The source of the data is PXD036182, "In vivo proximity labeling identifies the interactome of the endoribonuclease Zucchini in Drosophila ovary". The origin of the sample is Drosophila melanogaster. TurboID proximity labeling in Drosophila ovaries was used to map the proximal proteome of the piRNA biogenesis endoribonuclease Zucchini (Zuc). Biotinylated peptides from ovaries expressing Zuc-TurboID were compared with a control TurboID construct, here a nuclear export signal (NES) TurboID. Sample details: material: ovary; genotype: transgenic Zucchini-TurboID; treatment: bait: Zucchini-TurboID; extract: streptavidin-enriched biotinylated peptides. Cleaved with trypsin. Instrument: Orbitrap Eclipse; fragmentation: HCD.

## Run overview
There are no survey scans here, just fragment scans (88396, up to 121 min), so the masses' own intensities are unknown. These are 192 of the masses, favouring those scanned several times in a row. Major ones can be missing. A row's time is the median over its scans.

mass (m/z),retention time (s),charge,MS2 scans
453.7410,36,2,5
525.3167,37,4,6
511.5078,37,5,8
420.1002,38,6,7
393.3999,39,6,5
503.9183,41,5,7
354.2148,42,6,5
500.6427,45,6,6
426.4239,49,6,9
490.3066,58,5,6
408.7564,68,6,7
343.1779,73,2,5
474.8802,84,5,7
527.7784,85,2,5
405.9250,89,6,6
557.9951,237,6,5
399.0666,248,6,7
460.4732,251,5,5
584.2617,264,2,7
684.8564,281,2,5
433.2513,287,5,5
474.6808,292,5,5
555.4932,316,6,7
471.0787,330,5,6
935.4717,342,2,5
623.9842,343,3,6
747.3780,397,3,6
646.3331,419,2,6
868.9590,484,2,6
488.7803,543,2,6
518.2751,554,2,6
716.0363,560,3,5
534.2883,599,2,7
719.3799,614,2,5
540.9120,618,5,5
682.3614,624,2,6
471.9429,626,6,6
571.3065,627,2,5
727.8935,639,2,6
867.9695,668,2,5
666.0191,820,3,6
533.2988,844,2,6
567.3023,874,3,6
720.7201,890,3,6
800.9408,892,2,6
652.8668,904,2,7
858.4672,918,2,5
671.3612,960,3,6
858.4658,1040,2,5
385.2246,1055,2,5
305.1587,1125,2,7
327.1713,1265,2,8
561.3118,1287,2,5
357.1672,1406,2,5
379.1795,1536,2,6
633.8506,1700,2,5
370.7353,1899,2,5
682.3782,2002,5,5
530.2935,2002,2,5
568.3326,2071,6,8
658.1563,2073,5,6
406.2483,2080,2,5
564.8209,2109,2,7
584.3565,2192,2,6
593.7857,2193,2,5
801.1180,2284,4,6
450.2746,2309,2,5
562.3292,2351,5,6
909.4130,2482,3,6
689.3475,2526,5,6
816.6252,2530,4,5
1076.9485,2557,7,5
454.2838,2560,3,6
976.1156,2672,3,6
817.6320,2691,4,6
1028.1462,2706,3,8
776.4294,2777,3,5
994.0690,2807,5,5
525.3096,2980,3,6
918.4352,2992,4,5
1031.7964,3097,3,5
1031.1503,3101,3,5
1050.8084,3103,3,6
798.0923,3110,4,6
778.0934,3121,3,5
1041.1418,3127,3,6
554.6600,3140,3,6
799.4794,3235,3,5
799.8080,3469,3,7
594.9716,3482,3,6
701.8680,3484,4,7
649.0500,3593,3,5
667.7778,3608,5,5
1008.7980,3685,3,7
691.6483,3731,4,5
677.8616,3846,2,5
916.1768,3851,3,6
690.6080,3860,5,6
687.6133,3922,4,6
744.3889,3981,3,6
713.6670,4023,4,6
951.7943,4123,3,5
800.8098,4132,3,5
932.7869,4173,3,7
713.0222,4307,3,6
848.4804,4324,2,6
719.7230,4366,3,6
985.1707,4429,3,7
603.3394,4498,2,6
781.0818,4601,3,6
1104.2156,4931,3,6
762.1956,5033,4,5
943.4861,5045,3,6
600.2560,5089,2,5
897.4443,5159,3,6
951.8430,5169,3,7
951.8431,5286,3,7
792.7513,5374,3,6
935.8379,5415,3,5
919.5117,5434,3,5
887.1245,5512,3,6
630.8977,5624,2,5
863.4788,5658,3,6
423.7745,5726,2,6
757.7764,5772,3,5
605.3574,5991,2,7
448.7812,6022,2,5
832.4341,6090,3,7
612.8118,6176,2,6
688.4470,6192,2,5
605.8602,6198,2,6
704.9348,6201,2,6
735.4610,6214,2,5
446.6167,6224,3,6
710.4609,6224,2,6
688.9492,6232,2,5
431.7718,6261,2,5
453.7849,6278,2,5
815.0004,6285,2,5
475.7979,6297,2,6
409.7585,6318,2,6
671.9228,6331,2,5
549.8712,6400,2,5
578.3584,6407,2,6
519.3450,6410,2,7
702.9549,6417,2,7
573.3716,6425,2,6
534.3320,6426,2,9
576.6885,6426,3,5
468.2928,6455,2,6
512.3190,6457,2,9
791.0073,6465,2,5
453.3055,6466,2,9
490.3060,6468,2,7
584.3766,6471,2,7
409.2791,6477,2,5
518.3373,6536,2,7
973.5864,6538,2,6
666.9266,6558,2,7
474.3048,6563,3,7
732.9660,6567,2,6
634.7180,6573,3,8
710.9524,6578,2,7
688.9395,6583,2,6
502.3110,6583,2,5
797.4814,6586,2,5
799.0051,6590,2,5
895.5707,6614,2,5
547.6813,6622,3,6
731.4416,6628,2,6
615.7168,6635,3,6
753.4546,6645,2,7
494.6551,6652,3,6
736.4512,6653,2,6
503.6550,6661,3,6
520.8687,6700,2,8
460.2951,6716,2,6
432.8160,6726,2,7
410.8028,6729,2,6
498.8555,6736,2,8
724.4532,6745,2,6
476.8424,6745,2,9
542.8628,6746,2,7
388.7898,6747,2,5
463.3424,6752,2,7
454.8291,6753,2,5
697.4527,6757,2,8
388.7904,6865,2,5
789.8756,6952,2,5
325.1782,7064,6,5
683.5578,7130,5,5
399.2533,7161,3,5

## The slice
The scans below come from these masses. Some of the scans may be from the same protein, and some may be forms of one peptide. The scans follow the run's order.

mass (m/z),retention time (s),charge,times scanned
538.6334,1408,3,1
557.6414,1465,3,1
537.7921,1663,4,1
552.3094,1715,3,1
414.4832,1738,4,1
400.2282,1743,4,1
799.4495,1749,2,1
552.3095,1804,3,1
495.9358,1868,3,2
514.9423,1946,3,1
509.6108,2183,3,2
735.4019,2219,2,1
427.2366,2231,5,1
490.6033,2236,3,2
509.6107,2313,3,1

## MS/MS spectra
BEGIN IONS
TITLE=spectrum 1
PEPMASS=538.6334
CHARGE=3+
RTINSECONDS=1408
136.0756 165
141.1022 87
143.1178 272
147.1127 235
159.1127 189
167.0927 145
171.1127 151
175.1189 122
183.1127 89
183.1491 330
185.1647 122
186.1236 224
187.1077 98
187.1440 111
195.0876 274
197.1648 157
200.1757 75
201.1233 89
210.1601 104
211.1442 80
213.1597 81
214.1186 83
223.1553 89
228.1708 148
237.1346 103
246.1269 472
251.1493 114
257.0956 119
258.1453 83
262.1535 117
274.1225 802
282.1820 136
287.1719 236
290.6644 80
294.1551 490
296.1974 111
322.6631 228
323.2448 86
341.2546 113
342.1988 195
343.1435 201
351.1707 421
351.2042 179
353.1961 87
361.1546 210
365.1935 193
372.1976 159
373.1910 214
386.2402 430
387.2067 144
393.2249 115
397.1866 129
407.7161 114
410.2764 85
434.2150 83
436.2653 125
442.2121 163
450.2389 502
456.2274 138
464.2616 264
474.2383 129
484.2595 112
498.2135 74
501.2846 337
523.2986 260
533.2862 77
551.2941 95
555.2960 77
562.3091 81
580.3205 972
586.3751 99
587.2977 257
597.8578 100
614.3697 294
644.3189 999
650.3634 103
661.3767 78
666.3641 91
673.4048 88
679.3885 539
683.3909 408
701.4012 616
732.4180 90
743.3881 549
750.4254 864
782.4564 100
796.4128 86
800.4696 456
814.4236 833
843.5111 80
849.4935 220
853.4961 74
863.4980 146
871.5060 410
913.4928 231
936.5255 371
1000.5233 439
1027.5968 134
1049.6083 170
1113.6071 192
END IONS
Ranking:
1) KVLC(+57.02)LSVAVGHVGM(+15.99)K - 0.99
Source protein: Large ribosomal subunit protein uL1 (RpL10Ab, Q9VTP4)
Annotated peaks: 143.1178 int. VA-CO | 147.1127 y1 | 159.1127 int. SV-CO | 167.0927 int. GH-CO | 171.1127 int. VA | 183.1127 int. LS-H2O | 185.1647 int. VL-CO | 187.1077 int. SV | 195.0876 int. GH | 200.1757 a2 | 201.1233 int. LS | 210.1601 b2-H2O | 211.1442 b2-NH3 | 213.1597 int. VL | 228.1708 b2 | 237.1346 int. HV | 246.1269 int. LC(+57.02)-CO | 251.1493 b4++ | 258.1453 int. SVA | 262.1535 y5-CH4SO++ | 274.1225 int. LC(+57.02) | 287.1719 y3-CH4SO | 290.6644 y6-CH4SO++ | 294.1551 y5++ | 322.6631 y6++ | 323.2448 b3-H2O | 341.2546 b3 | 342.1988 b6-H2O++ | 343.1435 int. C(+57.02)LS-H2O | 351.1707 y3 | 351.2042 b6++ | 361.1546 int. C(+57.02)LS | 365.1935 int. AVGH | 372.1976 y7++ | 373.1910 int. VLC(+57.02) | 386.2402 y4-CH4SO | 387.2067 int. LC(+57.02)L | 393.2249 int. VGHV | 407.7161 y8++ | 450.2389 y4 | 474.2383 int. LC(+57.02)LS | 484.2595 b4-NH3 | 501.2846 b4 | 523.2986 y5-CH4SO | 580.3205 y6-CH4SO | 586.3751 a5 | 587.2977 y5 | 614.3697 b5 | 644.3189 y6 | 673.4048 a6 | 679.3885 y7-CH4SO | 683.3909 b6-H2O | 701.4012 b6 | 743.3881 y7 | 750.4254 y8-CH4SO | 782.4564 b7-H2O | 800.4696 b7 | 814.4236 y8 | 843.5111 a8 | 849.4935 y9-CH4SO | 853.4961 b8-H2O | 871.5060 b8 | 913.4928 y9 | 936.5255 y10-CH4SO | 1000.5233 y10 | 1027.5968 b10 | 1049.6083 y11-CH4SO | 1113.6071 y11

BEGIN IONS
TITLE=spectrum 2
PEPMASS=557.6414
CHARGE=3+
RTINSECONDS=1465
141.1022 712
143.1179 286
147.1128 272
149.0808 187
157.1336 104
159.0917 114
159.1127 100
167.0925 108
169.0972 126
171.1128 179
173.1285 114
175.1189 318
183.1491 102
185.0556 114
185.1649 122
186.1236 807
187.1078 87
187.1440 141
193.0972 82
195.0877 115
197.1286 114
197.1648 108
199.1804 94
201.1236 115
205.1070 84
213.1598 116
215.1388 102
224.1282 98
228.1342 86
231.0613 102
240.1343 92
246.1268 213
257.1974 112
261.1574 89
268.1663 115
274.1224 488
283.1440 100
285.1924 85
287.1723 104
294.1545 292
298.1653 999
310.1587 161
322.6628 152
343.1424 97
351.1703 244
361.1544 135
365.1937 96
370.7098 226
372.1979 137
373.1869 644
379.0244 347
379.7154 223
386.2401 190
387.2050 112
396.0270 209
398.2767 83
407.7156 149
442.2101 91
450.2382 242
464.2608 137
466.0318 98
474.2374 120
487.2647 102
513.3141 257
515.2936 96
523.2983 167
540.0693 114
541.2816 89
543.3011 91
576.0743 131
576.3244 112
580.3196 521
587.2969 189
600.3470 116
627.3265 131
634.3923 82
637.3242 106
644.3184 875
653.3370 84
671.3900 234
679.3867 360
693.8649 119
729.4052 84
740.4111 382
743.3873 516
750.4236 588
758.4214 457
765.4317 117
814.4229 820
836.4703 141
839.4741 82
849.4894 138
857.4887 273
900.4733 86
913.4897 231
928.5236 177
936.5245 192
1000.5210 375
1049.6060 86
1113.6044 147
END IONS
Compared with scan 1, this peptide measures about 57.02 Da heavier. Shared peaks include that scan's y6++, y7, y7++, y8, y8++, y9, y10 and y11. Moved by the same mass, divided by the ion's charge: scan 1's b2 to 285.1924, b3 to 398.2767, b5 to 671.3900, b6 to 758.4214, b6++ to 379.7154.
Ranking:
1) (+57.02)-KVLC(+57.02)LSVAVGHVGM(+15.99)K - 0.65
2) K(+57.02)VLC(+57.02)LSVAVGHVGM(+15.99)K - 0.25
Source protein: Large ribosomal subunit protein uL1 (RpL10Ab, Q9VTP4)
Annotated peaks (top candidate): 147.1128 y1 | 186.1236 b1 | 228.1342 int. AVG | 257.1974 a2 | 268.1663 b2-NH3 | 285.1924 b2 | 287.1723 y3-CH4SO | 294.1545 y5++ | 322.6628 y6++ | 343.1424 int. C(+57.02)LS-H2O | 351.1703 y3 | 361.1544 int. C(+57.02)LS | 365.1937 int. AVGH | 370.7098 b6-H2O++ | 372.1979 y7++ | 379.7154 b6++ | 386.2401 y4-CH4SO | 387.2050 int. LC(+57.02)L | 398.2767 b3 | 407.7156 y8++ | 450.2382 y4 | 474.2374 int. LC(+57.02)LS | 523.2983 y5-CH4SO | 541.2816 b4-NH3 | 580.3196 y6-CH4SO | 587.2969 y5 | 637.3242 y12++ | 644.3184 y6 | 671.3900 b5 | 679.3867 y7-CH4SO | 693.8649 y13++ | 740.4111 b6-H2O | 743.3873 y7 | 750.4236 y8-CH4SO | 758.4214 b6 | 814.4229 y8 | 839.4741 b7-H2O | 849.4894 y9-CH4SO | 857.4887 b7 | 913.4897 y9 | 928.5236 b8 | 936.5245 y10-CH4SO | 1000.5210 y10 | 1049.6060 y11-CH4SO | 1113.6044 y11

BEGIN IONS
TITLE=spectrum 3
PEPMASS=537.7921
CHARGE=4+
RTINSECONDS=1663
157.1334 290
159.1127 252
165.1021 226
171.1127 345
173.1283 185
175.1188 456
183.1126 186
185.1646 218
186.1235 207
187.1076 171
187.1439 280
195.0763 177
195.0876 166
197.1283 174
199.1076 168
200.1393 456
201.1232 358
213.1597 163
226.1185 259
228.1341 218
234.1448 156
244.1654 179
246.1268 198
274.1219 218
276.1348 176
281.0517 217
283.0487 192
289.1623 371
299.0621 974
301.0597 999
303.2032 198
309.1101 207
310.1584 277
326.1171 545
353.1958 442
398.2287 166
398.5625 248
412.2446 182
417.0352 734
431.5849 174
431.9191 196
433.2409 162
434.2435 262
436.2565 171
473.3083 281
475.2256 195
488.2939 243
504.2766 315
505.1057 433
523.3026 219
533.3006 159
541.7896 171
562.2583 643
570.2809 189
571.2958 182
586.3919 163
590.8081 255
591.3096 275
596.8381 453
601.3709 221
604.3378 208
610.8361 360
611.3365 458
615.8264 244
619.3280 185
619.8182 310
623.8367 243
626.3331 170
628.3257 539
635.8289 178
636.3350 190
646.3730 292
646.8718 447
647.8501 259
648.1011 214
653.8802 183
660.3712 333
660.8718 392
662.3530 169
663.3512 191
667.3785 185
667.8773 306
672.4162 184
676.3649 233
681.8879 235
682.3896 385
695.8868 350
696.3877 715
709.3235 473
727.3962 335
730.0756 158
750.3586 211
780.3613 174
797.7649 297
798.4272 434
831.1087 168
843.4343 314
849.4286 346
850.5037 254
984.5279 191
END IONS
Ranking:
1) FQM(+15.99)KKVLC(+57.02)LSVAVGHVGMK - 0.90
Source protein: Large ribosomal subunit protein uL1 (RpL10Ab, Q9VTP4)
Annotated peaks: 276.1348 b2 | 434.2435 y4 | 533.3006 y15+++ | 571.2958 y5 | 626.3331 b10++ | 628.3257 y6 | 727.3962 y7 | 798.4272 y8 | 984.5279 y10

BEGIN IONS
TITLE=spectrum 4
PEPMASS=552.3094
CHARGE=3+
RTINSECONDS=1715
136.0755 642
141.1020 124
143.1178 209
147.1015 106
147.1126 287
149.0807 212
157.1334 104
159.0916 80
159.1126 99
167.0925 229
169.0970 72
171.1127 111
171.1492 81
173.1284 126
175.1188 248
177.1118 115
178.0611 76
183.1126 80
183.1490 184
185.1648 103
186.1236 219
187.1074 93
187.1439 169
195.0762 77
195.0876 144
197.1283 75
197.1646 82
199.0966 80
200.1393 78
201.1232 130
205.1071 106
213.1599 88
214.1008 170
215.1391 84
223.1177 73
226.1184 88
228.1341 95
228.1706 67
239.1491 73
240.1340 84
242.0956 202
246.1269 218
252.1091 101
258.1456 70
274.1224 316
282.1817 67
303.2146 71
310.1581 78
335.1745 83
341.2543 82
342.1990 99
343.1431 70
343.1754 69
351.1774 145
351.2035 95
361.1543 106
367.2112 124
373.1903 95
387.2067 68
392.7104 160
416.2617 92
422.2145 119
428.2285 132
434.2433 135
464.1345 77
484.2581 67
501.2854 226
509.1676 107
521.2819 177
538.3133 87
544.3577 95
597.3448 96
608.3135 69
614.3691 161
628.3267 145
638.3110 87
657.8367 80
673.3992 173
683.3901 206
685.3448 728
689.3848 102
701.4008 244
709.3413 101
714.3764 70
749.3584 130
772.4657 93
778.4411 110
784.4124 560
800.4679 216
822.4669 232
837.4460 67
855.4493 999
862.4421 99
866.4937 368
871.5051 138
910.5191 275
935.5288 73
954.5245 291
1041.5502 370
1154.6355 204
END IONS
Relative to scan 1, the neutral mass is about 41.03 Da heavier. Shared peaks include that scan's b3, b4, b5, b6, b6++, b7, b8 and y1. Shifted by that mass, divided by the ion's charge: that scan's y5 to 628.3267, y6 to 685.3448, y6++ to 343.1754, y7 to 784.4124, y7++ to 392.7104.
Ranking:
1) KVLC(+57.02)LSVAVGH(+57.02)VGMK - 0.90
Source protein: Large ribosomal subunit protein uL1 (RpL10Ab, Q9VTP4)
Annotated peaks: 143.1178 int. VA-CO | 147.1126 y1 | 159.1126 int. SV-CO | 169.0970 int. SV-H2O | 171.1127 int. VA | 173.1284 int. LS-CO | 183.1126 int. LS-H2O | 185.1648 int. VL-CO | 187.1074 int. SV | 201.1232 int. LS | 213.1599 int. VL | 228.1341 int. AVG | 228.1706 b2 | 240.1340 int. SVA-H2O | 246.1269 int. LC(+57.02)-CO | 252.1091 int. GH(+57.02) | 258.1456 int. SVA | 274.1224 int. LC(+57.02) | 335.1745 y3 | 341.2543 b3 | 342.1990 b6-H2O++ | 343.1431 int. C(+57.02)LS-H2O | 343.1754 y6++ | 351.1774 int. VGH(+57.02) | 351.2035 b6++ | 361.1543 int. C(+57.02)LS | 373.1903 int. VLC(+57.02) | 387.2067 int. LC(+57.02)L | 392.7104 y7++ | 422.2145 int. AVGH(+57.02) | 428.2285 y8++ | 434.2433 y4 | 484.2581 b4-NH3 | 501.2854 b4 | 521.2819 y10++ | 597.3448 b5-NH3 | 614.3691 b5 | 628.3267 y5 | 657.8367 y12++ | 683.3901 b6-H2O | 685.3448 y6 | 689.3848 b13++ | 701.4008 b6 | 714.3764 y13++ | 784.4124 y7 | 800.4679 b7 | 855.4493 y8 | 871.5051 b8 | 954.5245 y9 | 1041.5502 y10 | 1154.6355 y11

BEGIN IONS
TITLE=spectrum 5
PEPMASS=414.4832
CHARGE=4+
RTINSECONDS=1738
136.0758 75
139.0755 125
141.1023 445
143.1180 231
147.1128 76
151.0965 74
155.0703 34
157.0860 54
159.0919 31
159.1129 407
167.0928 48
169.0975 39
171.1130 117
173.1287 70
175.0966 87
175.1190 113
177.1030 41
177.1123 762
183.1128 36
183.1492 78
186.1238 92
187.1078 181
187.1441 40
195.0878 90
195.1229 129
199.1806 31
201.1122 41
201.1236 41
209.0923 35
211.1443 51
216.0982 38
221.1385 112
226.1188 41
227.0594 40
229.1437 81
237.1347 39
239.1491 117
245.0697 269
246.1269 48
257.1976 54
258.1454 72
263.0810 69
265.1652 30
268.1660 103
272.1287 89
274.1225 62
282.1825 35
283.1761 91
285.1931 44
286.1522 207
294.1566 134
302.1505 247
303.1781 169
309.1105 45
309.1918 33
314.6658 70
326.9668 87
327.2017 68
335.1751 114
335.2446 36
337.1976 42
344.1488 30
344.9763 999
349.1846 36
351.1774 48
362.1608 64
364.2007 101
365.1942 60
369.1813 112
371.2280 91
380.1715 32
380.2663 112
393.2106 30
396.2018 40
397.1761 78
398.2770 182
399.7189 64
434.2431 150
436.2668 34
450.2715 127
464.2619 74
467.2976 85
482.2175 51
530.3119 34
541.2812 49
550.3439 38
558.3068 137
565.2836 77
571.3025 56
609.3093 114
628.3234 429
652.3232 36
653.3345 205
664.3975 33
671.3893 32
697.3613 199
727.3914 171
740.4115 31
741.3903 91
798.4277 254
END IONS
Same neutral mass as scan 4, in a different charge state and at about the same time. A modification may sit on another residue here, which would move the fragments between the two sites. Recurring here: scan 4's y1, y3 and y4.
Ranking:
1) (+57.02)-KVLC(+57.02)LSVAVGHVGMK - 0.70
2) K(+57.02)VLC(+57.02)LSVAVGHVGMK - 0.20
Source protein: Large ribosomal subunit protein uL1 (RpL10Ab, Q9VTP4)
Annotated peaks (top candidate): 147.1128 y1 | 186.1238 b1 | 257.1976 a2 | 258.1454 int. SVA | 268.1660 b2-NH3 | 285.1931 b2 | 286.1522 y5++ | 294.1566 int. VGH | 314.6658 y6++ | 327.2017 int. VAVG | 335.1751 y3 | 351.1774 int. GHVG | 364.2007 y7++ | 365.1942 int. AVGH | 371.2280 int. LSVA | 380.2663 b3-H2O | 398.2770 b3 | 399.7189 y8++ | 434.2431 y4 | 530.3119 a4 | 541.2812 b4-NH3 | 558.3068 b4 | 571.3025 y5 | 628.3234 y6 | 671.3893 b5 | 727.3914 y7 | 740.4115 b6-H2O | 741.3903 b6-NH3 | 798.4277 y8

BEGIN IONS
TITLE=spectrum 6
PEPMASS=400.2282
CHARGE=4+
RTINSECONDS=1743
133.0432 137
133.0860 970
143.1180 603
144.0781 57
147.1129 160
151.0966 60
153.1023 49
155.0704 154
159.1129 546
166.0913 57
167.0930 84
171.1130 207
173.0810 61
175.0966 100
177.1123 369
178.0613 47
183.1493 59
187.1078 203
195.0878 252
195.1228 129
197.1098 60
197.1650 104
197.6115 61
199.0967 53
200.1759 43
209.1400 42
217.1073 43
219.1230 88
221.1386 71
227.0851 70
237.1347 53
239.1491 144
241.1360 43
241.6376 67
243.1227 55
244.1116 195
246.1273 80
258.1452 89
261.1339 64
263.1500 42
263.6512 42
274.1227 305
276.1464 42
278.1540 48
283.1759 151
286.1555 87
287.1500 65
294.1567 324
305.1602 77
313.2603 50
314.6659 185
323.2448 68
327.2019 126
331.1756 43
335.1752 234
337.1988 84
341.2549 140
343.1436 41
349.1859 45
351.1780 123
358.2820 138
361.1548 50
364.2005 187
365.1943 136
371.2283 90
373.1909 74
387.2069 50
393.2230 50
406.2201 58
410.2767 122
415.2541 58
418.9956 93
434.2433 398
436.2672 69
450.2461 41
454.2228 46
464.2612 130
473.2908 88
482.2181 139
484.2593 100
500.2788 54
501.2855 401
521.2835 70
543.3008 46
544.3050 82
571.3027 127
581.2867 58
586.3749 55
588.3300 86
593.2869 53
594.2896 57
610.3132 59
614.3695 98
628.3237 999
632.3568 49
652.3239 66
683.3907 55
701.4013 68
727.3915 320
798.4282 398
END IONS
Against scan 4, the neutral mass is about 57.02 Da lighter. Recurring here: scan 4's b3, b4, b5, b6, y1, y3 and y4. Moved by the same mass, divided by the ion's charge: scan 4's y5 to 571.3027, y6 to 628.3237, y6++ to 314.6659, y7 to 727.3915, y7++ to 364.2005.
Ranking:
1) KVLC(+57.02)LSVAVGHVGMK - 0.99
Source protein: Large ribosomal subunit protein uL1 (RpL10Ab, Q9VTP4)
Annotated peaks: 133.0432 imm C(cam) | 147.1129 y1 | 200.1759 a2 | 258.1452 int. SVA | 278.1540 y2 | 286.1555 y5++ | 294.1567 int. VGH | 313.2603 a3 | 314.6659 y6++ | 323.2448 b3-H2O | 327.2019 int. VAVG | 335.1752 y3 | 341.2549 b3 | 343.1436 int. C(+57.02)LS-H2O | 351.1780 int. GHVG | 361.1548 int. C(+57.02)LS | 364.2005 y7++ | 365.1943 int. AVGH | 371.2283 int. LSVA | 373.1909 int. VLC(+57.02) | 387.2069 int. LC(+57.02)L | 393.2230 int. VGHV | 434.2433 y4 | 473.2908 a4 | 484.2593 b4-NH3 | 501.2855 b4 | 571.3027 y5 | 586.3749 a5 | 614.3695 b5 | 628.3237 y6 | 683.3907 b6-H2O | 701.4013 b6 | 727.3915 y7 | 798.4282 y8

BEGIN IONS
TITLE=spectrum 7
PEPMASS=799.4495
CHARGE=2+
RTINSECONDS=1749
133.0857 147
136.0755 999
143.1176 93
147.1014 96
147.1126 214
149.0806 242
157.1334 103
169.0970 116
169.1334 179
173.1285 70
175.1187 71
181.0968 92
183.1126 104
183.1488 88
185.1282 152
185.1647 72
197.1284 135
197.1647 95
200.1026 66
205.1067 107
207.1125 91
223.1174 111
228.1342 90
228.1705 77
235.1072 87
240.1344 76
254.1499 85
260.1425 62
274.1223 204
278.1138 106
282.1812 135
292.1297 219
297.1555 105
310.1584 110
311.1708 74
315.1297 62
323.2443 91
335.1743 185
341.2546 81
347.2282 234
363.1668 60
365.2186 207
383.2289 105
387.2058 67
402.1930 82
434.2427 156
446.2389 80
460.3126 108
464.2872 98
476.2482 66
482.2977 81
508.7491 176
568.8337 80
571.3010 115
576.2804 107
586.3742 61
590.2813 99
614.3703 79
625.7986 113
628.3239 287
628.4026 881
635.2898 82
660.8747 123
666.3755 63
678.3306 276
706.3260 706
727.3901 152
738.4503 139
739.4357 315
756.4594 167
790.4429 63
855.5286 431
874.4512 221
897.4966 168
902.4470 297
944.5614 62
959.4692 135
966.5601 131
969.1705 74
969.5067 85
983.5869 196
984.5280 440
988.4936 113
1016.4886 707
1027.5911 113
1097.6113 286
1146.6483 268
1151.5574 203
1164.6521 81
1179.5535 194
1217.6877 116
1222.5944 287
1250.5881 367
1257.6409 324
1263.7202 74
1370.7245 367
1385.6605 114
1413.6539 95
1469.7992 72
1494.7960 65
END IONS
The same neutral mass as scan 6, in a different charge state and at about the same time. Recurring here: that scan's b3, b5, y1, y3, y4, y5, y6 and y7.
Ranking:
1) KVLC(+57.02)LSVAVGHVGMK - 0.99
Source protein: Large ribosomal subunit protein uL1 (RpL10Ab, Q9VTP4)
Annotated peaks: 147.1126 y1 | 228.1342 int. AVG | 228.1705 b2 | 260.1425 y2-H2O | 323.2443 b3-H2O | 335.1743 y3 | 341.2546 b3 | 387.2058 int. LC(+57.02)L | 434.2427 y4 | 571.3010 y5 | 586.3742 a5 | 614.3703 b5 | 628.3239 y6 | 660.8747 b13++ | 727.3901 y7 | 790.4429 precursor-H2O++ | 897.4966 y9 | 984.5280 y10 | 1027.5911 b10 | 1097.6113 y11 | 1146.6483 b11-H2O | 1164.6521 b11 | 1257.6409 y12 | 1263.7202 b12 | 1370.7245 y13 | 1469.7992 y14
Apparently also in the isolation window: SRGGYGGAPVGGYAYQVQPALTVK (3+, m/z 799.42): 347.2282 y3 | 460.3126 y4 | 628.4026 y6 | 635.2898 b7 | 706.3260 b8 | 756.4594 y7 | 855.5286 y8 | 902.4470 b10 | 959.4692 b11 | 983.5869 y9 | 1016.4886 b12 | 1179.5535 b13 | 1217.6877 y11 | 1250.5881 b14 | 1413.6539 b15 | 1494.7960 y14

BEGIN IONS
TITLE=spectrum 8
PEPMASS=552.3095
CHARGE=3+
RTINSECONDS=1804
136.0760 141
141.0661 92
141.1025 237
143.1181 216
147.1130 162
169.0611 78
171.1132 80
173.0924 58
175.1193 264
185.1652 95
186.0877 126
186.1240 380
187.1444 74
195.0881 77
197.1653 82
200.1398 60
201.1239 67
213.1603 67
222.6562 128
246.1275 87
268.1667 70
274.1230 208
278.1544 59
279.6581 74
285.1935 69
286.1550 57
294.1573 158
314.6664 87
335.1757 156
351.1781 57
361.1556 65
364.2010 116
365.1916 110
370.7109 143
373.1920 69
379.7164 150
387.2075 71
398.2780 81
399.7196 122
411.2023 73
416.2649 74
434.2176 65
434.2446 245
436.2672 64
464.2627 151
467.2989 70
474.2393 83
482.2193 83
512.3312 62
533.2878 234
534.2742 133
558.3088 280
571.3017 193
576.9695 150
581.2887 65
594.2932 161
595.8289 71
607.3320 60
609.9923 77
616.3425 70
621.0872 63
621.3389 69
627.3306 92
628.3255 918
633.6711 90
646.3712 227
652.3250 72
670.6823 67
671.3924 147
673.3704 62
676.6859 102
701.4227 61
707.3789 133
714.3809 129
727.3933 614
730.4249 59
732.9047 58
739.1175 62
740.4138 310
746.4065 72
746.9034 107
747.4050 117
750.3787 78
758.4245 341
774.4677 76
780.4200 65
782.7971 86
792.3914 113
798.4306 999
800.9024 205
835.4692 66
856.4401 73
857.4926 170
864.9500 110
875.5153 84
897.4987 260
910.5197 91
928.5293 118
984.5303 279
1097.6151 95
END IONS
The same precursor as scan 4. A modification may sit on another residue here, which would move the fragments between the two sites. Recurring here: that scan's y1, y3 and y4.
Ranking:
1) (+57.02)-KVLC(+57.02)LSVAVGHVGMK - 0.70
2) K(+57.02)VLC(+57.02)LSVAVGHVGMK - 0.20
Source protein: Large ribosomal subunit protein uL1 (RpL10Ab, Q9VTP4)
Annotated peaks (top candidate): 143.1181 int. VA-CO | 147.1130 y1 | 171.1132 int. VA | 185.1652 int. VL-CO | 186.1240 b1 | 195.0881 int. GH | 201.1239 int. LS | 213.1603 int. VL | 246.1275 int. LC(+57.02)-CO | 268.1667 b2-NH3 | 274.1230 int. LC(+57.02) | 278.1544 y2 | 279.6581 b4++ | 285.1935 b2 | 286.1550 y5++ | 294.1573 int. VGH | 314.6664 y6++ | 335.1757 y3 | 351.1781 int. GHVG | 361.1556 int. C(+57.02)LS | 364.2010 y7++ | 365.1916 int. AVGH | 370.7109 b6-H2O++ | 373.1920 int. VLC(+57.02) | 379.7164 b6++ | 387.2075 int. LC(+57.02)L | 398.2780 b3 | 399.7196 y8++ | 434.2446 y4 | 474.2393 int. LC(+57.02)LS | 558.3088 b4 | 571.3017 y5 | 628.3255 y6 | 671.3924 b5 | 727.3933 y7 | 730.4249 a6 | 740.4138 b6-H2O | 758.4245 b6 | 798.4306 y8 | 857.4926 b7 | 897.4987 y9 | 910.5197 b8-H2O | 928.5293 b8 | 984.5303 y10 | 1097.6151 y11

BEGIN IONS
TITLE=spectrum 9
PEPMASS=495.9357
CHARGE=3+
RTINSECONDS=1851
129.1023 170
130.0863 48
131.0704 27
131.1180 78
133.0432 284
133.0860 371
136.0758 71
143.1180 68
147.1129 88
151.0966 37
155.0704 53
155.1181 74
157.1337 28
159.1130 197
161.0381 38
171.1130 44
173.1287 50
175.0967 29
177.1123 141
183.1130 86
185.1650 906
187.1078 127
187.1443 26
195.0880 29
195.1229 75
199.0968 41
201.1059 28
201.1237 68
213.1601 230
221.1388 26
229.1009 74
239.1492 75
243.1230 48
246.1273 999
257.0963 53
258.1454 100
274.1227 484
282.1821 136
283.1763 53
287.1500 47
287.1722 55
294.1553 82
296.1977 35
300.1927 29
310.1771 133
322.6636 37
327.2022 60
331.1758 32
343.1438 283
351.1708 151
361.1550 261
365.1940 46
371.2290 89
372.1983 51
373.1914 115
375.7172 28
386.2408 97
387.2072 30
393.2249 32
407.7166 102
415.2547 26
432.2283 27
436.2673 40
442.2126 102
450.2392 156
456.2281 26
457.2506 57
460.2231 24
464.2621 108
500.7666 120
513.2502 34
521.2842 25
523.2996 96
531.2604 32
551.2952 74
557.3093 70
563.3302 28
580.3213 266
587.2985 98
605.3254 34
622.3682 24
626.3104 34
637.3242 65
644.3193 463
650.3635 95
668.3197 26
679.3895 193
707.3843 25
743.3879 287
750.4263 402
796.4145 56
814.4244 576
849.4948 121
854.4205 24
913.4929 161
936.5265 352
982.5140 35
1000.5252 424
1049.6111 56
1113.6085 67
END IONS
Relative to scan 1, the neutral mass is about 128.09 Da lighter. Shared peaks include that scan's y6++, y7, y7++, y8, y8++, y9, y10 and y11. Moved by the same mass: scan 1's b3 to 213.1601 (b2 here), b4 to 373.1914 (b3 here).
Ranking:
1) VLC(+57.02)LSVAVGHVGM(+15.99)K - 0.99
Source protein: Large ribosomal subunit protein uL1 (RpL10Ab, Q9VTP4)
Annotated peaks: 129.1023 y1-H2O | 130.0863 y1-NH3 | 133.0432 imm C(cam) | 147.1129 y1 | 185.1650 a2 | 213.1601 b2 | 258.1454 int. SVA | 282.1821 int. LSV-H2O | 287.1722 y3-CH4SO | 294.1553 y5++ | 300.1927 int. LSV | 322.6636 y6++ | 327.2022 int. VAVG | 343.1438 int. C(+57.02)LS-H2O | 351.1708 y3 | 361.1550 int. C(+57.02)LS | 365.1940 int. AVGH | 371.2290 int. LSVA | 372.1983 y7++ | 373.1914 b3 | 375.7172 y8-CH4SO++ | 386.2408 y4-CH4SO | 387.2072 int. LC(+57.02)L | 393.2249 int. VGHV | 407.7166 y8++ | 432.2283 y4-H2O | 450.2392 y4 | 457.2506 y9++ | 460.2231 int. C(+57.02)LSV | 500.7666 y10++ | 523.2996 y5-CH4SO | 557.3093 y11++ | 580.3213 y6-CH4SO | 587.2985 y5 | 605.3254 y12-CH4SO++ | 637.3242 y12++ | 644.3193 y6 | 679.3895 y7-CH4SO | 743.3879 y7 | 750.4263 y8-CH4SO | 814.4244 y8 | 849.4948 y9-CH4SO | 913.4929 y9 | 936.5265 y10-CH4SO | 982.5140 y10-H2O | 1000.5252 y10 | 1049.6111 y11-CH4SO | 1113.6085 y11

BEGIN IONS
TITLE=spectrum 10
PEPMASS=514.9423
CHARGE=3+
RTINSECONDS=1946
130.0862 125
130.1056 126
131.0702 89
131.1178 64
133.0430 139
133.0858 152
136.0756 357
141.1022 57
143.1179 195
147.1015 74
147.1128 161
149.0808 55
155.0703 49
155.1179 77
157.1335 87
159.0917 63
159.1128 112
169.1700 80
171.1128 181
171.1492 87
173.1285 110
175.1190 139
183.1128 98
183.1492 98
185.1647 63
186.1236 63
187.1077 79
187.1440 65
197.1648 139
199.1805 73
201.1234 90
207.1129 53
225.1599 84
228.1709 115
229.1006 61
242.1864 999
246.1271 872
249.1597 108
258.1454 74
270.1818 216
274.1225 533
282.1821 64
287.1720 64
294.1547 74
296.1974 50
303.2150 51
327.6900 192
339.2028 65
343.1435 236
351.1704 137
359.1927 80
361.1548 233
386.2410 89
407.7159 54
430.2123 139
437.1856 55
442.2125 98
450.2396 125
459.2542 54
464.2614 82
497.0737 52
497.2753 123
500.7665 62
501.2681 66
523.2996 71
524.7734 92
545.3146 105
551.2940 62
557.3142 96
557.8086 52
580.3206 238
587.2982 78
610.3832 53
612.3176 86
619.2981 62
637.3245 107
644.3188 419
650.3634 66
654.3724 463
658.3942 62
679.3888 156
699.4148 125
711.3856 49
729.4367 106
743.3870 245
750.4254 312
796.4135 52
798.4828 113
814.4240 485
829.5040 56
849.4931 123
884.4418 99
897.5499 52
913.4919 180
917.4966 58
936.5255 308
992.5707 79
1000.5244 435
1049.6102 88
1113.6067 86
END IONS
Relative to scan 9, the neutral mass is about 57.02 Da heavier. Shared peaks include that scan's y8, y8++, y9, y10, y10++, y11, y11++ and y12++. Moved by the same mass: scan 9's b2 to 270.1818, b3 to 430.2123.
Ranking:
1) (+57.02)-VLC(+57.02)LSVAVGHVGM(+15.99)K - 0.70
2) another sequence or form - 0.30
Source protein: Large ribosomal subunit protein uL1 (RpL10Ab, Q9VTP4), if the peptide is right
Annotated peaks: 130.0862 y1-NH3 | 133.0430 imm C(cam) | 147.1128 y1 | 242.1864 a2 | 258.1454 int. SVA | 270.1818 b2 | 287.1720 y3-CH4SO | 294.1547 y5++ | 343.1435 int. C(+57.02)LS-H2O | 351.1704 y3 | 361.1548 int. C(+57.02)LS | 386.2410 y4-CH4SO | 407.7159 y8++ | 430.2123 b3 | 450.2396 y4 | 500.7665 y10++ | 501.2681 y10++ M+1 | 523.2996 y5-CH4SO | 557.3142 y11++ | 580.3206 y6-CH4SO | 587.2982 y5 | 612.3176 b5-H2O | 637.3245 y12++ | 644.3188 y6 | 679.3888 y7-CH4SO | 711.3856 b6-H2O | 743.3870 y7 | 750.4254 y8-CH4SO | 814.4240 y8 | 849.4931 y9-CH4SO | 913.4919 y9 | 936.5255 y10-CH4SO | 1000.5244 y10 | 1049.6102 y11-CH4SO | 1113.6067 y11

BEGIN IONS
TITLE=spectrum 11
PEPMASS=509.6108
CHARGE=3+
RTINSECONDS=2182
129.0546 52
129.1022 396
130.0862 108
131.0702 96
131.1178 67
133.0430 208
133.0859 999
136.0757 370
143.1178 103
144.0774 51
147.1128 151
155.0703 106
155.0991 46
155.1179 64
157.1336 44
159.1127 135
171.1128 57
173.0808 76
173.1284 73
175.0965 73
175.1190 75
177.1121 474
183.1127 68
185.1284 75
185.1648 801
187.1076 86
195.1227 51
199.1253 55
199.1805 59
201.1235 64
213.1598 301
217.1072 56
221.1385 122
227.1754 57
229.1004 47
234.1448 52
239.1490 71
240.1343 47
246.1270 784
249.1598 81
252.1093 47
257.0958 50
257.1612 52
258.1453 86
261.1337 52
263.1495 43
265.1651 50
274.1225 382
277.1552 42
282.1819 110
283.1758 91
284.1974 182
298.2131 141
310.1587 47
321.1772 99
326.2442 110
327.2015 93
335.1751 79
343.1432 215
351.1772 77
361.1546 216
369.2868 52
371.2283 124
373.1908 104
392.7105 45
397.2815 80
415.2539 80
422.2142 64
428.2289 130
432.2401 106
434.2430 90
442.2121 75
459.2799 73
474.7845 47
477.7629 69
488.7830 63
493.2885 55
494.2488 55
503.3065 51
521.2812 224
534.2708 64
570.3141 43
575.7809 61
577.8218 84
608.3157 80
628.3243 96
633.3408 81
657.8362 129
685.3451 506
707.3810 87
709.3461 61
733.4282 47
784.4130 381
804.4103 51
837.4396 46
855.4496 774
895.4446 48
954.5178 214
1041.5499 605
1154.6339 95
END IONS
Against scan 9, the neutral mass is about 41.03 Da heavier. The peaks in common include scan 9's b2, b3 and y1. Shifted by that mass, divided by the ion's charge: that scan's y5 to 628.3243, y6 to 685.3451, y7 to 784.4130, y7++ to 392.7105, y8 to 855.4496.
Ranking:
1) VLC(+57.02)LSVAVGH(+57.02)VGMK - 0.90
Source protein: Large ribosomal subunit protein uL1 (RpL10Ab, Q9VTP4)
Annotated peaks: 129.1022 y1-H2O | 130.0862 y1-NH3 | 133.0430 imm C(cam) | 147.1128 y1 | 185.1648 a2 | 213.1598 b2 | 240.1343 int. SVA-H2O | 258.1453 int. SVA | 327.2015 int. VAVG | 335.1751 y3 | 343.1432 int. C(+57.02)LS-H2O | 351.1772 int. VGH(+57.02) | 361.1546 int. C(+57.02)LS | 371.2283 int. LSVA | 373.1908 b3 | 392.7105 y7++ | 422.2142 int. AVGH(+57.02) | 428.2289 y8++ | 434.2430 y4 | 477.7629 y9++ | 521.2812 y10++ | 577.8218 y11++ | 628.3243 y5 | 657.8362 y12++ | 685.3451 y6 | 784.4130 y7 | 855.4496 y8 | 954.5178 y9 | 1041.5499 y10 | 1154.6339 y11

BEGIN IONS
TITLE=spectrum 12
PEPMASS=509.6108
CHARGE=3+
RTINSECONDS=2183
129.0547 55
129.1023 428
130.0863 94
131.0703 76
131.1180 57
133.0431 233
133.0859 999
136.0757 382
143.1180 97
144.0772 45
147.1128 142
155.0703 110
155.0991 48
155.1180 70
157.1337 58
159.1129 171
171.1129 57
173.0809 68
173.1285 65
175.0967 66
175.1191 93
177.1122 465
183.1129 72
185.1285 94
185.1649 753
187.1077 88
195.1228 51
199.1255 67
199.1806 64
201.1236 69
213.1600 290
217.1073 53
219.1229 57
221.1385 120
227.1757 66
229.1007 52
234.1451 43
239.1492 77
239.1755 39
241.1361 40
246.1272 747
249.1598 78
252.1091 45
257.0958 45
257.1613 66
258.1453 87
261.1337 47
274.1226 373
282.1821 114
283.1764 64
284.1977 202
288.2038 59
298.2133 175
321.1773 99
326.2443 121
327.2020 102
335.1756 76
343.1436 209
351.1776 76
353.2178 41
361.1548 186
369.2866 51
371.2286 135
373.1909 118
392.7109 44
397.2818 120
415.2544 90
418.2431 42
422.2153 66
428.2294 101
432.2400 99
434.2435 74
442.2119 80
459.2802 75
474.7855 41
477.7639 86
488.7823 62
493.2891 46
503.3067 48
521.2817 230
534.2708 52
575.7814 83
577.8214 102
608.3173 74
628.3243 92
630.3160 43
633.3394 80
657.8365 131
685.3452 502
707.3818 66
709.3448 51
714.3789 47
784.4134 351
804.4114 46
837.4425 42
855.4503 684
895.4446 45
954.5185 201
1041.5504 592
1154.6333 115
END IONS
The same precursor as scan 11 and at about the same time. Shared peaks include that scan's y8++, y9, y9++, y10, y10++, y11, y11++ and y12++.
Ranking:
1) VLC(+57.02)LSVAVGH(+57.02)VGMK - 0.90
Source protein: Large ribosomal subunit protein uL1 (RpL10Ab, Q9VTP4)
Annotated peaks: 129.1023 y1-H2O | 130.0863 y1-NH3 | 133.0431 imm C(cam) | 147.1128 y1 | 185.1649 a2 | 213.1600 b2 | 258.1453 int. SVA | 327.2020 int. VAVG | 335.1756 y3 | 343.1436 int. C(+57.02)LS-H2O | 351.1776 int. VGH(+57.02) | 361.1548 int. C(+57.02)LS | 371.2286 int. LSVA | 373.1909 b3 | 392.7109 y7++ | 422.2153 int. AVGH(+57.02) | 428.2294 y8++ | 434.2435 y4 | 477.7639 y9++ | 521.2817 y10++ | 577.8214 y11++ | 628.3243 y5 | 657.8365 y12++ | 685.3452 y6 | 714.3789 y13++ | 784.4134 y7 | 855.4503 y8 | 954.5185 y9 | 1041.5504 y10 | 1154.6333 y11

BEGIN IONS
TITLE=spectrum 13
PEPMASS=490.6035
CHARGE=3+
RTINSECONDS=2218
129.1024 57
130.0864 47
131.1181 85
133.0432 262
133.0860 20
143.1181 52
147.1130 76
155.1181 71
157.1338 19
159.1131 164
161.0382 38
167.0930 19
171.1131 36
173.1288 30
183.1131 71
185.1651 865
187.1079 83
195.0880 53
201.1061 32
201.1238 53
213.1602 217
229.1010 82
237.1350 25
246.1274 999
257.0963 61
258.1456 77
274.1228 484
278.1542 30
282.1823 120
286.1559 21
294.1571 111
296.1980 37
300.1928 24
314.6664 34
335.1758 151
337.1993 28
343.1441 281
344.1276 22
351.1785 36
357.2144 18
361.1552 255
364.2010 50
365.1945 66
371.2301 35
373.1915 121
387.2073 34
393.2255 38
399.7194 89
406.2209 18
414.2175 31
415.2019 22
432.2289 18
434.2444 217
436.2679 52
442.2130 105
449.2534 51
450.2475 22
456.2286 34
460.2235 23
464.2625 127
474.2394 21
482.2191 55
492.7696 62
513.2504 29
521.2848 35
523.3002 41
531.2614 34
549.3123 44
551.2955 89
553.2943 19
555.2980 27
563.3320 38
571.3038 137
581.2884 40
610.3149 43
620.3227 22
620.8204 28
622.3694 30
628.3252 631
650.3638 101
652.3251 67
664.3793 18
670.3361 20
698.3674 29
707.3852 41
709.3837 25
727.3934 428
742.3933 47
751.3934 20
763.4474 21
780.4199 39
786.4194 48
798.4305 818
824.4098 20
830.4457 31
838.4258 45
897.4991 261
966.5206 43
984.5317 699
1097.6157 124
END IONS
Against scan 11, this peptide measures about 57.02 Da lighter. Recurring here: scan 11's b2, b3, y1, y3 and y4. Shifted by that mass, divided by the ion's charge: that scan's y5 to 571.3038, y6 to 628.3252, y7 to 727.3934, y7++ to 364.2010, y8 to 798.4305.
Ranking:
1) VLC(+57.02)LSVAVGHVGMK - 0.99
Source protein: Large ribosomal subunit protein uL1 (RpL10Ab, Q9VTP4)
Annotated peaks: 129.1024 y1-H2O | 130.0864 y1-NH3 | 133.0432 imm C(cam) | 143.1181 int. VA-CO | 147.1130 y1 | 159.1131 int. SV-CO | 167.0930 int. GH-CO | 171.1131 int. VA | 173.1288 int. LS-CO | 183.1131 int. LS-H2O | 185.1651 a2 | 187.1079 int. SV | 195.0880 int. GH | 201.1238 int. LS | 213.1602 b2 | 237.1350 int. HV | 246.1274 int. LC(+57.02)-CO | 258.1456 int. SVA | 274.1228 int. LC(+57.02) | 278.1542 y2 | 282.1823 int. LSV-H2O | 286.1559 y5++ | 294.1571 int. VGH | 300.1928 int. LSV | 314.6664 y6++ | 335.1758 y3 | 343.1441 int. C(+57.02)LS-H2O | 351.1785 int. GHVG | 357.2144 int. SVAV | 361.1552 int. C(+57.02)LS | 364.2010 y7++ | 365.1945 int. AVGH | 371.2301 int. LSVA | 373.1915 b3 | 387.2073 int. LC(+57.02)L | 393.2255 int. VGHV | 399.7194 y8++ | 434.2444 y4 | 449.2534 y9++ | 460.2235 int. C(+57.02)LSV | 474.2394 int. LC(+57.02)LS | 492.7696 y10++ | 549.3123 y11++ | 555.2980 b5-H2O | 571.3038 y5 | 620.3227 y12-H2O++ | 620.8204 y12-NH3++ | 628.3252 y6 | 727.3934 y7 | 798.4305 y8 | 897.4991 y9 | 966.5206 y10-H2O | 984.5317 y10 | 1097.6157 y11

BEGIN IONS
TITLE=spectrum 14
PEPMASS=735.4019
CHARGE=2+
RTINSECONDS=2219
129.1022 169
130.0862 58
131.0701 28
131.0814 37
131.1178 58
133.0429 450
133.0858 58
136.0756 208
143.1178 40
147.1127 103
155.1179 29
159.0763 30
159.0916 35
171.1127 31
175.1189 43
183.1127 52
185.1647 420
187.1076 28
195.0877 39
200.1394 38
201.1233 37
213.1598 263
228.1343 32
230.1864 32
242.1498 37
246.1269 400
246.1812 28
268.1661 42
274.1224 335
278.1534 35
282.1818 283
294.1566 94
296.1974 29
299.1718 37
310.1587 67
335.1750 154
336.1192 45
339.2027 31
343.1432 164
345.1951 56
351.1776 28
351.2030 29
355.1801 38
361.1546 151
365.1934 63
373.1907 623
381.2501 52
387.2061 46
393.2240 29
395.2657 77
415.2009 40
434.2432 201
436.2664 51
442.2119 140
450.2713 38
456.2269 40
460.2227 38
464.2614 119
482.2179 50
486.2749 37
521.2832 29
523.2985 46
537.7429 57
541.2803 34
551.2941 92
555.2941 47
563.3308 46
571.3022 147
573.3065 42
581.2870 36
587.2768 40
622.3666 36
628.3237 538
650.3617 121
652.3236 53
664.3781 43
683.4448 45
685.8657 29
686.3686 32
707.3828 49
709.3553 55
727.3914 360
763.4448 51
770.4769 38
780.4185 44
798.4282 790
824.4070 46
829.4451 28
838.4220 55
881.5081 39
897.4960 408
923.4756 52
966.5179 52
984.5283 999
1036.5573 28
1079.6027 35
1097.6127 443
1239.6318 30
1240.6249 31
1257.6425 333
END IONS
Same neutral mass as scan 13, in a different charge state and at about the same time. The peaks in common include scan 13's y4, y5, y6, y7, y8, y9, y10 and y11.
Ranking:
1) VLC(+57.02)LSVAVGHVGMK - 0.99
Source protein: Large ribosomal subunit protein uL1 (RpL10Ab, Q9VTP4)
Annotated peaks: 129.1022 y1-H2O | 130.0862 y1-NH3 | 133.0429 imm C(cam) | 143.1178 int. VA-CO | 147.1127 y1 | 171.1127 int. VA | 183.1127 int. LS-H2O | 185.1647 a2 | 187.1076 int. SV | 195.0877 int. GH | 201.1233 int. LS | 213.1598 b2 | 228.1343 int. AVG | 246.1269 int. LC(+57.02)-CO | 274.1224 int. LC(+57.02) | 278.1534 y2 | 294.1566 int. VGH | 335.1750 y3 | 343.1432 int. C(+57.02)LS-H2O | 345.1951 a3 | 351.1776 int. GHVG | 355.1801 b3-H2O | 361.1546 int. C(+57.02)LS | 365.1934 int. AVGH | 373.1907 b3 | 387.2061 int. LC(+57.02)L | 393.2240 int. VGHV | 434.2432 y4 | 460.2227 int. C(+57.02)LSV | 486.2749 b4 | 555.2941 b5-H2O | 571.3022 y5 | 573.3065 b5 | 628.3237 y6 | 685.8657 y13++ | 686.3686 y13++ M+1 | 727.3914 y7 | 798.4282 y8 | 897.4960 y9 | 966.5179 y10-H2O | 984.5283 y10 | 1036.5573 b10 | 1079.6027 y11-H2O | 1097.6127 y11 | 1239.6318 y12-H2O | 1240.6249 y12-NH3 | 1257.6425 y12

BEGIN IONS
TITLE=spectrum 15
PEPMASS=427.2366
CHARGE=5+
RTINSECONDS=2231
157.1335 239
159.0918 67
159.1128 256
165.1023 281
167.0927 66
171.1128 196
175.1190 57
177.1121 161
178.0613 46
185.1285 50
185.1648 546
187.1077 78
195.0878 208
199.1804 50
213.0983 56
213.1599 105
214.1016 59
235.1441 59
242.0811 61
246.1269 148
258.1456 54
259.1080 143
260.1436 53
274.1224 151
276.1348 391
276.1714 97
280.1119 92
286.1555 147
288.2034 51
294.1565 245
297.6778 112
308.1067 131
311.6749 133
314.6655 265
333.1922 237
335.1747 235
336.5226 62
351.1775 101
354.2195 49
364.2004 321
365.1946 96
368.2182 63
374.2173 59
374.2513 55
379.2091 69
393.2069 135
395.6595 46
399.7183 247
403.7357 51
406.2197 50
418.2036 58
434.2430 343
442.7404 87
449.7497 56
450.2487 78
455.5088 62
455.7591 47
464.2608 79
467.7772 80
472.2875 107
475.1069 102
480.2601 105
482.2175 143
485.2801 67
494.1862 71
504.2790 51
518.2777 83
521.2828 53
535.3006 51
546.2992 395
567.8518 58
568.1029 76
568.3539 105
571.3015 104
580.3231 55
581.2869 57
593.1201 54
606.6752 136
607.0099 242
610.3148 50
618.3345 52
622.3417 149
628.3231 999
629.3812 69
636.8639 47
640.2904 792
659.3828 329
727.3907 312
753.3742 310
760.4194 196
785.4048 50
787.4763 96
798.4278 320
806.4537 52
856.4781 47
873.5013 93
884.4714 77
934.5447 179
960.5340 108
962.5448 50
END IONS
Compared with scan 3, the neutral mass is about 15.99 Da lighter. The peaks in common include scan 3's b2, y4, y5, y6, y7 and y8. Shifted by that mass, divided by the ion's charge: that scan's b10++ to 618.3345.
Ranking:
1) FQMKKVLC(+57.02)LSVAVGHVGMK - 0.99
Source protein: Large ribosomal subunit protein uL1 (RpL10Ab, Q9VTP4)
Annotated peaks: 258.1456 int. SVA | 259.1080 b2-NH3 | 260.1436 y2-H2O | 276.1348 b2 | 286.1555 y5++ | 294.1565 int. VGH | 314.6655 y6++ | 335.1747 y3 | 351.1775 int. GHVG | 364.2004 y7++ | 365.1946 int. AVGH | 399.7183 y8++ | 434.2430 y4 | 518.2777 b8++ | 571.3015 y5 | 618.3345 b10++ | 628.3231 y6 | 727.3907 y7 | 798.4278 y8

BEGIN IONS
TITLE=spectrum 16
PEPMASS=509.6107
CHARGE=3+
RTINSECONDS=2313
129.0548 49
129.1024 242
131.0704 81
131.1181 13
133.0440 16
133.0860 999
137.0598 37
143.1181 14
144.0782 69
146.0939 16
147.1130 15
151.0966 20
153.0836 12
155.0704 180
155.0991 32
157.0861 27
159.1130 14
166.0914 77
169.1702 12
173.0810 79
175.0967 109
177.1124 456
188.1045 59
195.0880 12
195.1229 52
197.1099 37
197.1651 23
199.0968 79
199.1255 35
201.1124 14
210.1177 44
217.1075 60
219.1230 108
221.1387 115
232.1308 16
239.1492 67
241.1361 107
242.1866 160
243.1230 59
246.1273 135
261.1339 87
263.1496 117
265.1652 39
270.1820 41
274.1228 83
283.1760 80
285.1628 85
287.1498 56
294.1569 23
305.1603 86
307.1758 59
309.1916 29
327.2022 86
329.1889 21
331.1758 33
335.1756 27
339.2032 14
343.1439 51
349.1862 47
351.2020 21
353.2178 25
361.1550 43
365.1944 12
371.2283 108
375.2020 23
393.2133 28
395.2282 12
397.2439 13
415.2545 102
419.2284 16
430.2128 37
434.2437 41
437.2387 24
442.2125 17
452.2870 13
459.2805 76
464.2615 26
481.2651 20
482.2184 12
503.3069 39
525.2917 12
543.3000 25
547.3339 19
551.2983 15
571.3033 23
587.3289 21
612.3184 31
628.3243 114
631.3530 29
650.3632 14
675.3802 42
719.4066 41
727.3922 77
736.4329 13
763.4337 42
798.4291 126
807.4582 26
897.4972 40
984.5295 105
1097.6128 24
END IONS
The same precursor as scan 11, but 2 min later. A modification may sit on another residue here, which would move the fragments between the two sites. Recurring here: scan 11's y1, y3 and y4.
Ranking:
1) (+57.02)-VLC(+57.02)LSVAVGHVGMK - 0.70
2) another sequence or form - 0.30
Source protein: Large ribosomal subunit protein uL1 (RpL10Ab, Q9VTP4), if the peptide is right
Annotated peaks: 129.1024 a1 | 133.0440 imm C(cam) | 147.1130 y1 | 242.1866 a2 | 270.1820 b2 | 335.1756 y3 | 430.2128 b3 | 434.2437 y4 | 543.3000 b4 | 571.3033 y5 | 612.3184 b5-H2O | 628.3243 y6 | 727.3922 y7 | 798.4291 y8 | 897.4972 y9 | 984.5295 y10 | 1097.6128 y11

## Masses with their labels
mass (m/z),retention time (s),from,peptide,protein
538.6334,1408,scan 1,KVLC(+57.02)LSVAVGHVGM(+15.99)K,RpL10Ab
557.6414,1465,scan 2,(+57.02)-KVLC(+57.02)LSVAVGHVGM(+15.99)K (site uncertain),RpL10Ab
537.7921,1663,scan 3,FQM(+15.99)KKVLC(+57.02)LSVAVGHVGMK,RpL10Ab
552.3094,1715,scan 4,KVLC(+57.02)LSVAVGH(+57.02)VGMK,RpL10Ab
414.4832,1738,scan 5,(+57.02)-KVLC(+57.02)LSVAVGHVGMK (site uncertain),RpL10Ab
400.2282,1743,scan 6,KVLC(+57.02)LSVAVGHVGMK,RpL10Ab
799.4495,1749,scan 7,KVLC(+57.02)LSVAVGHVGMK,RpL10Ab
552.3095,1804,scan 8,(+57.02)-KVLC(+57.02)LSVAVGHVGMK (site uncertain),RpL10Ab
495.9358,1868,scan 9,VLC(+57.02)LSVAVGHVGM(+15.99)K,RpL10Ab
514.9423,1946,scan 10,(+57.02)-VLC(+57.02)LSVAVGHVGM(+15.99)K (uncertain),"RpL10Ab, if the peptide is right"
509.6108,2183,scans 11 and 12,VLC(+57.02)LSVAVGH(+57.02)VGMK,RpL10Ab
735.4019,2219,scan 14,VLC(+57.02)LSVAVGHVGMK,RpL10Ab
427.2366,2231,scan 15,FQMKKVLC(+57.02)LSVAVGHVGMK,RpL10Ab
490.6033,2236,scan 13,VLC(+57.02)LSVAVGHVGMK,RpL10Ab
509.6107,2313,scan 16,(+57.02)-VLC(+57.02)LSVAVGHVGMK (uncertain),"RpL10Ab, if the peptide is right"

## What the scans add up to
- Scans 1, 2, 3, 4, 5, 6, 7, 8, 9, 11, 12, 13, 14 and 15: 3 peptides of Large ribosomal subunit protein uL1 (RpL10Ab, Q9VTP4). These scans cover residues 157-175 of its 217 residues. Scans 10 and 16 may belong here too.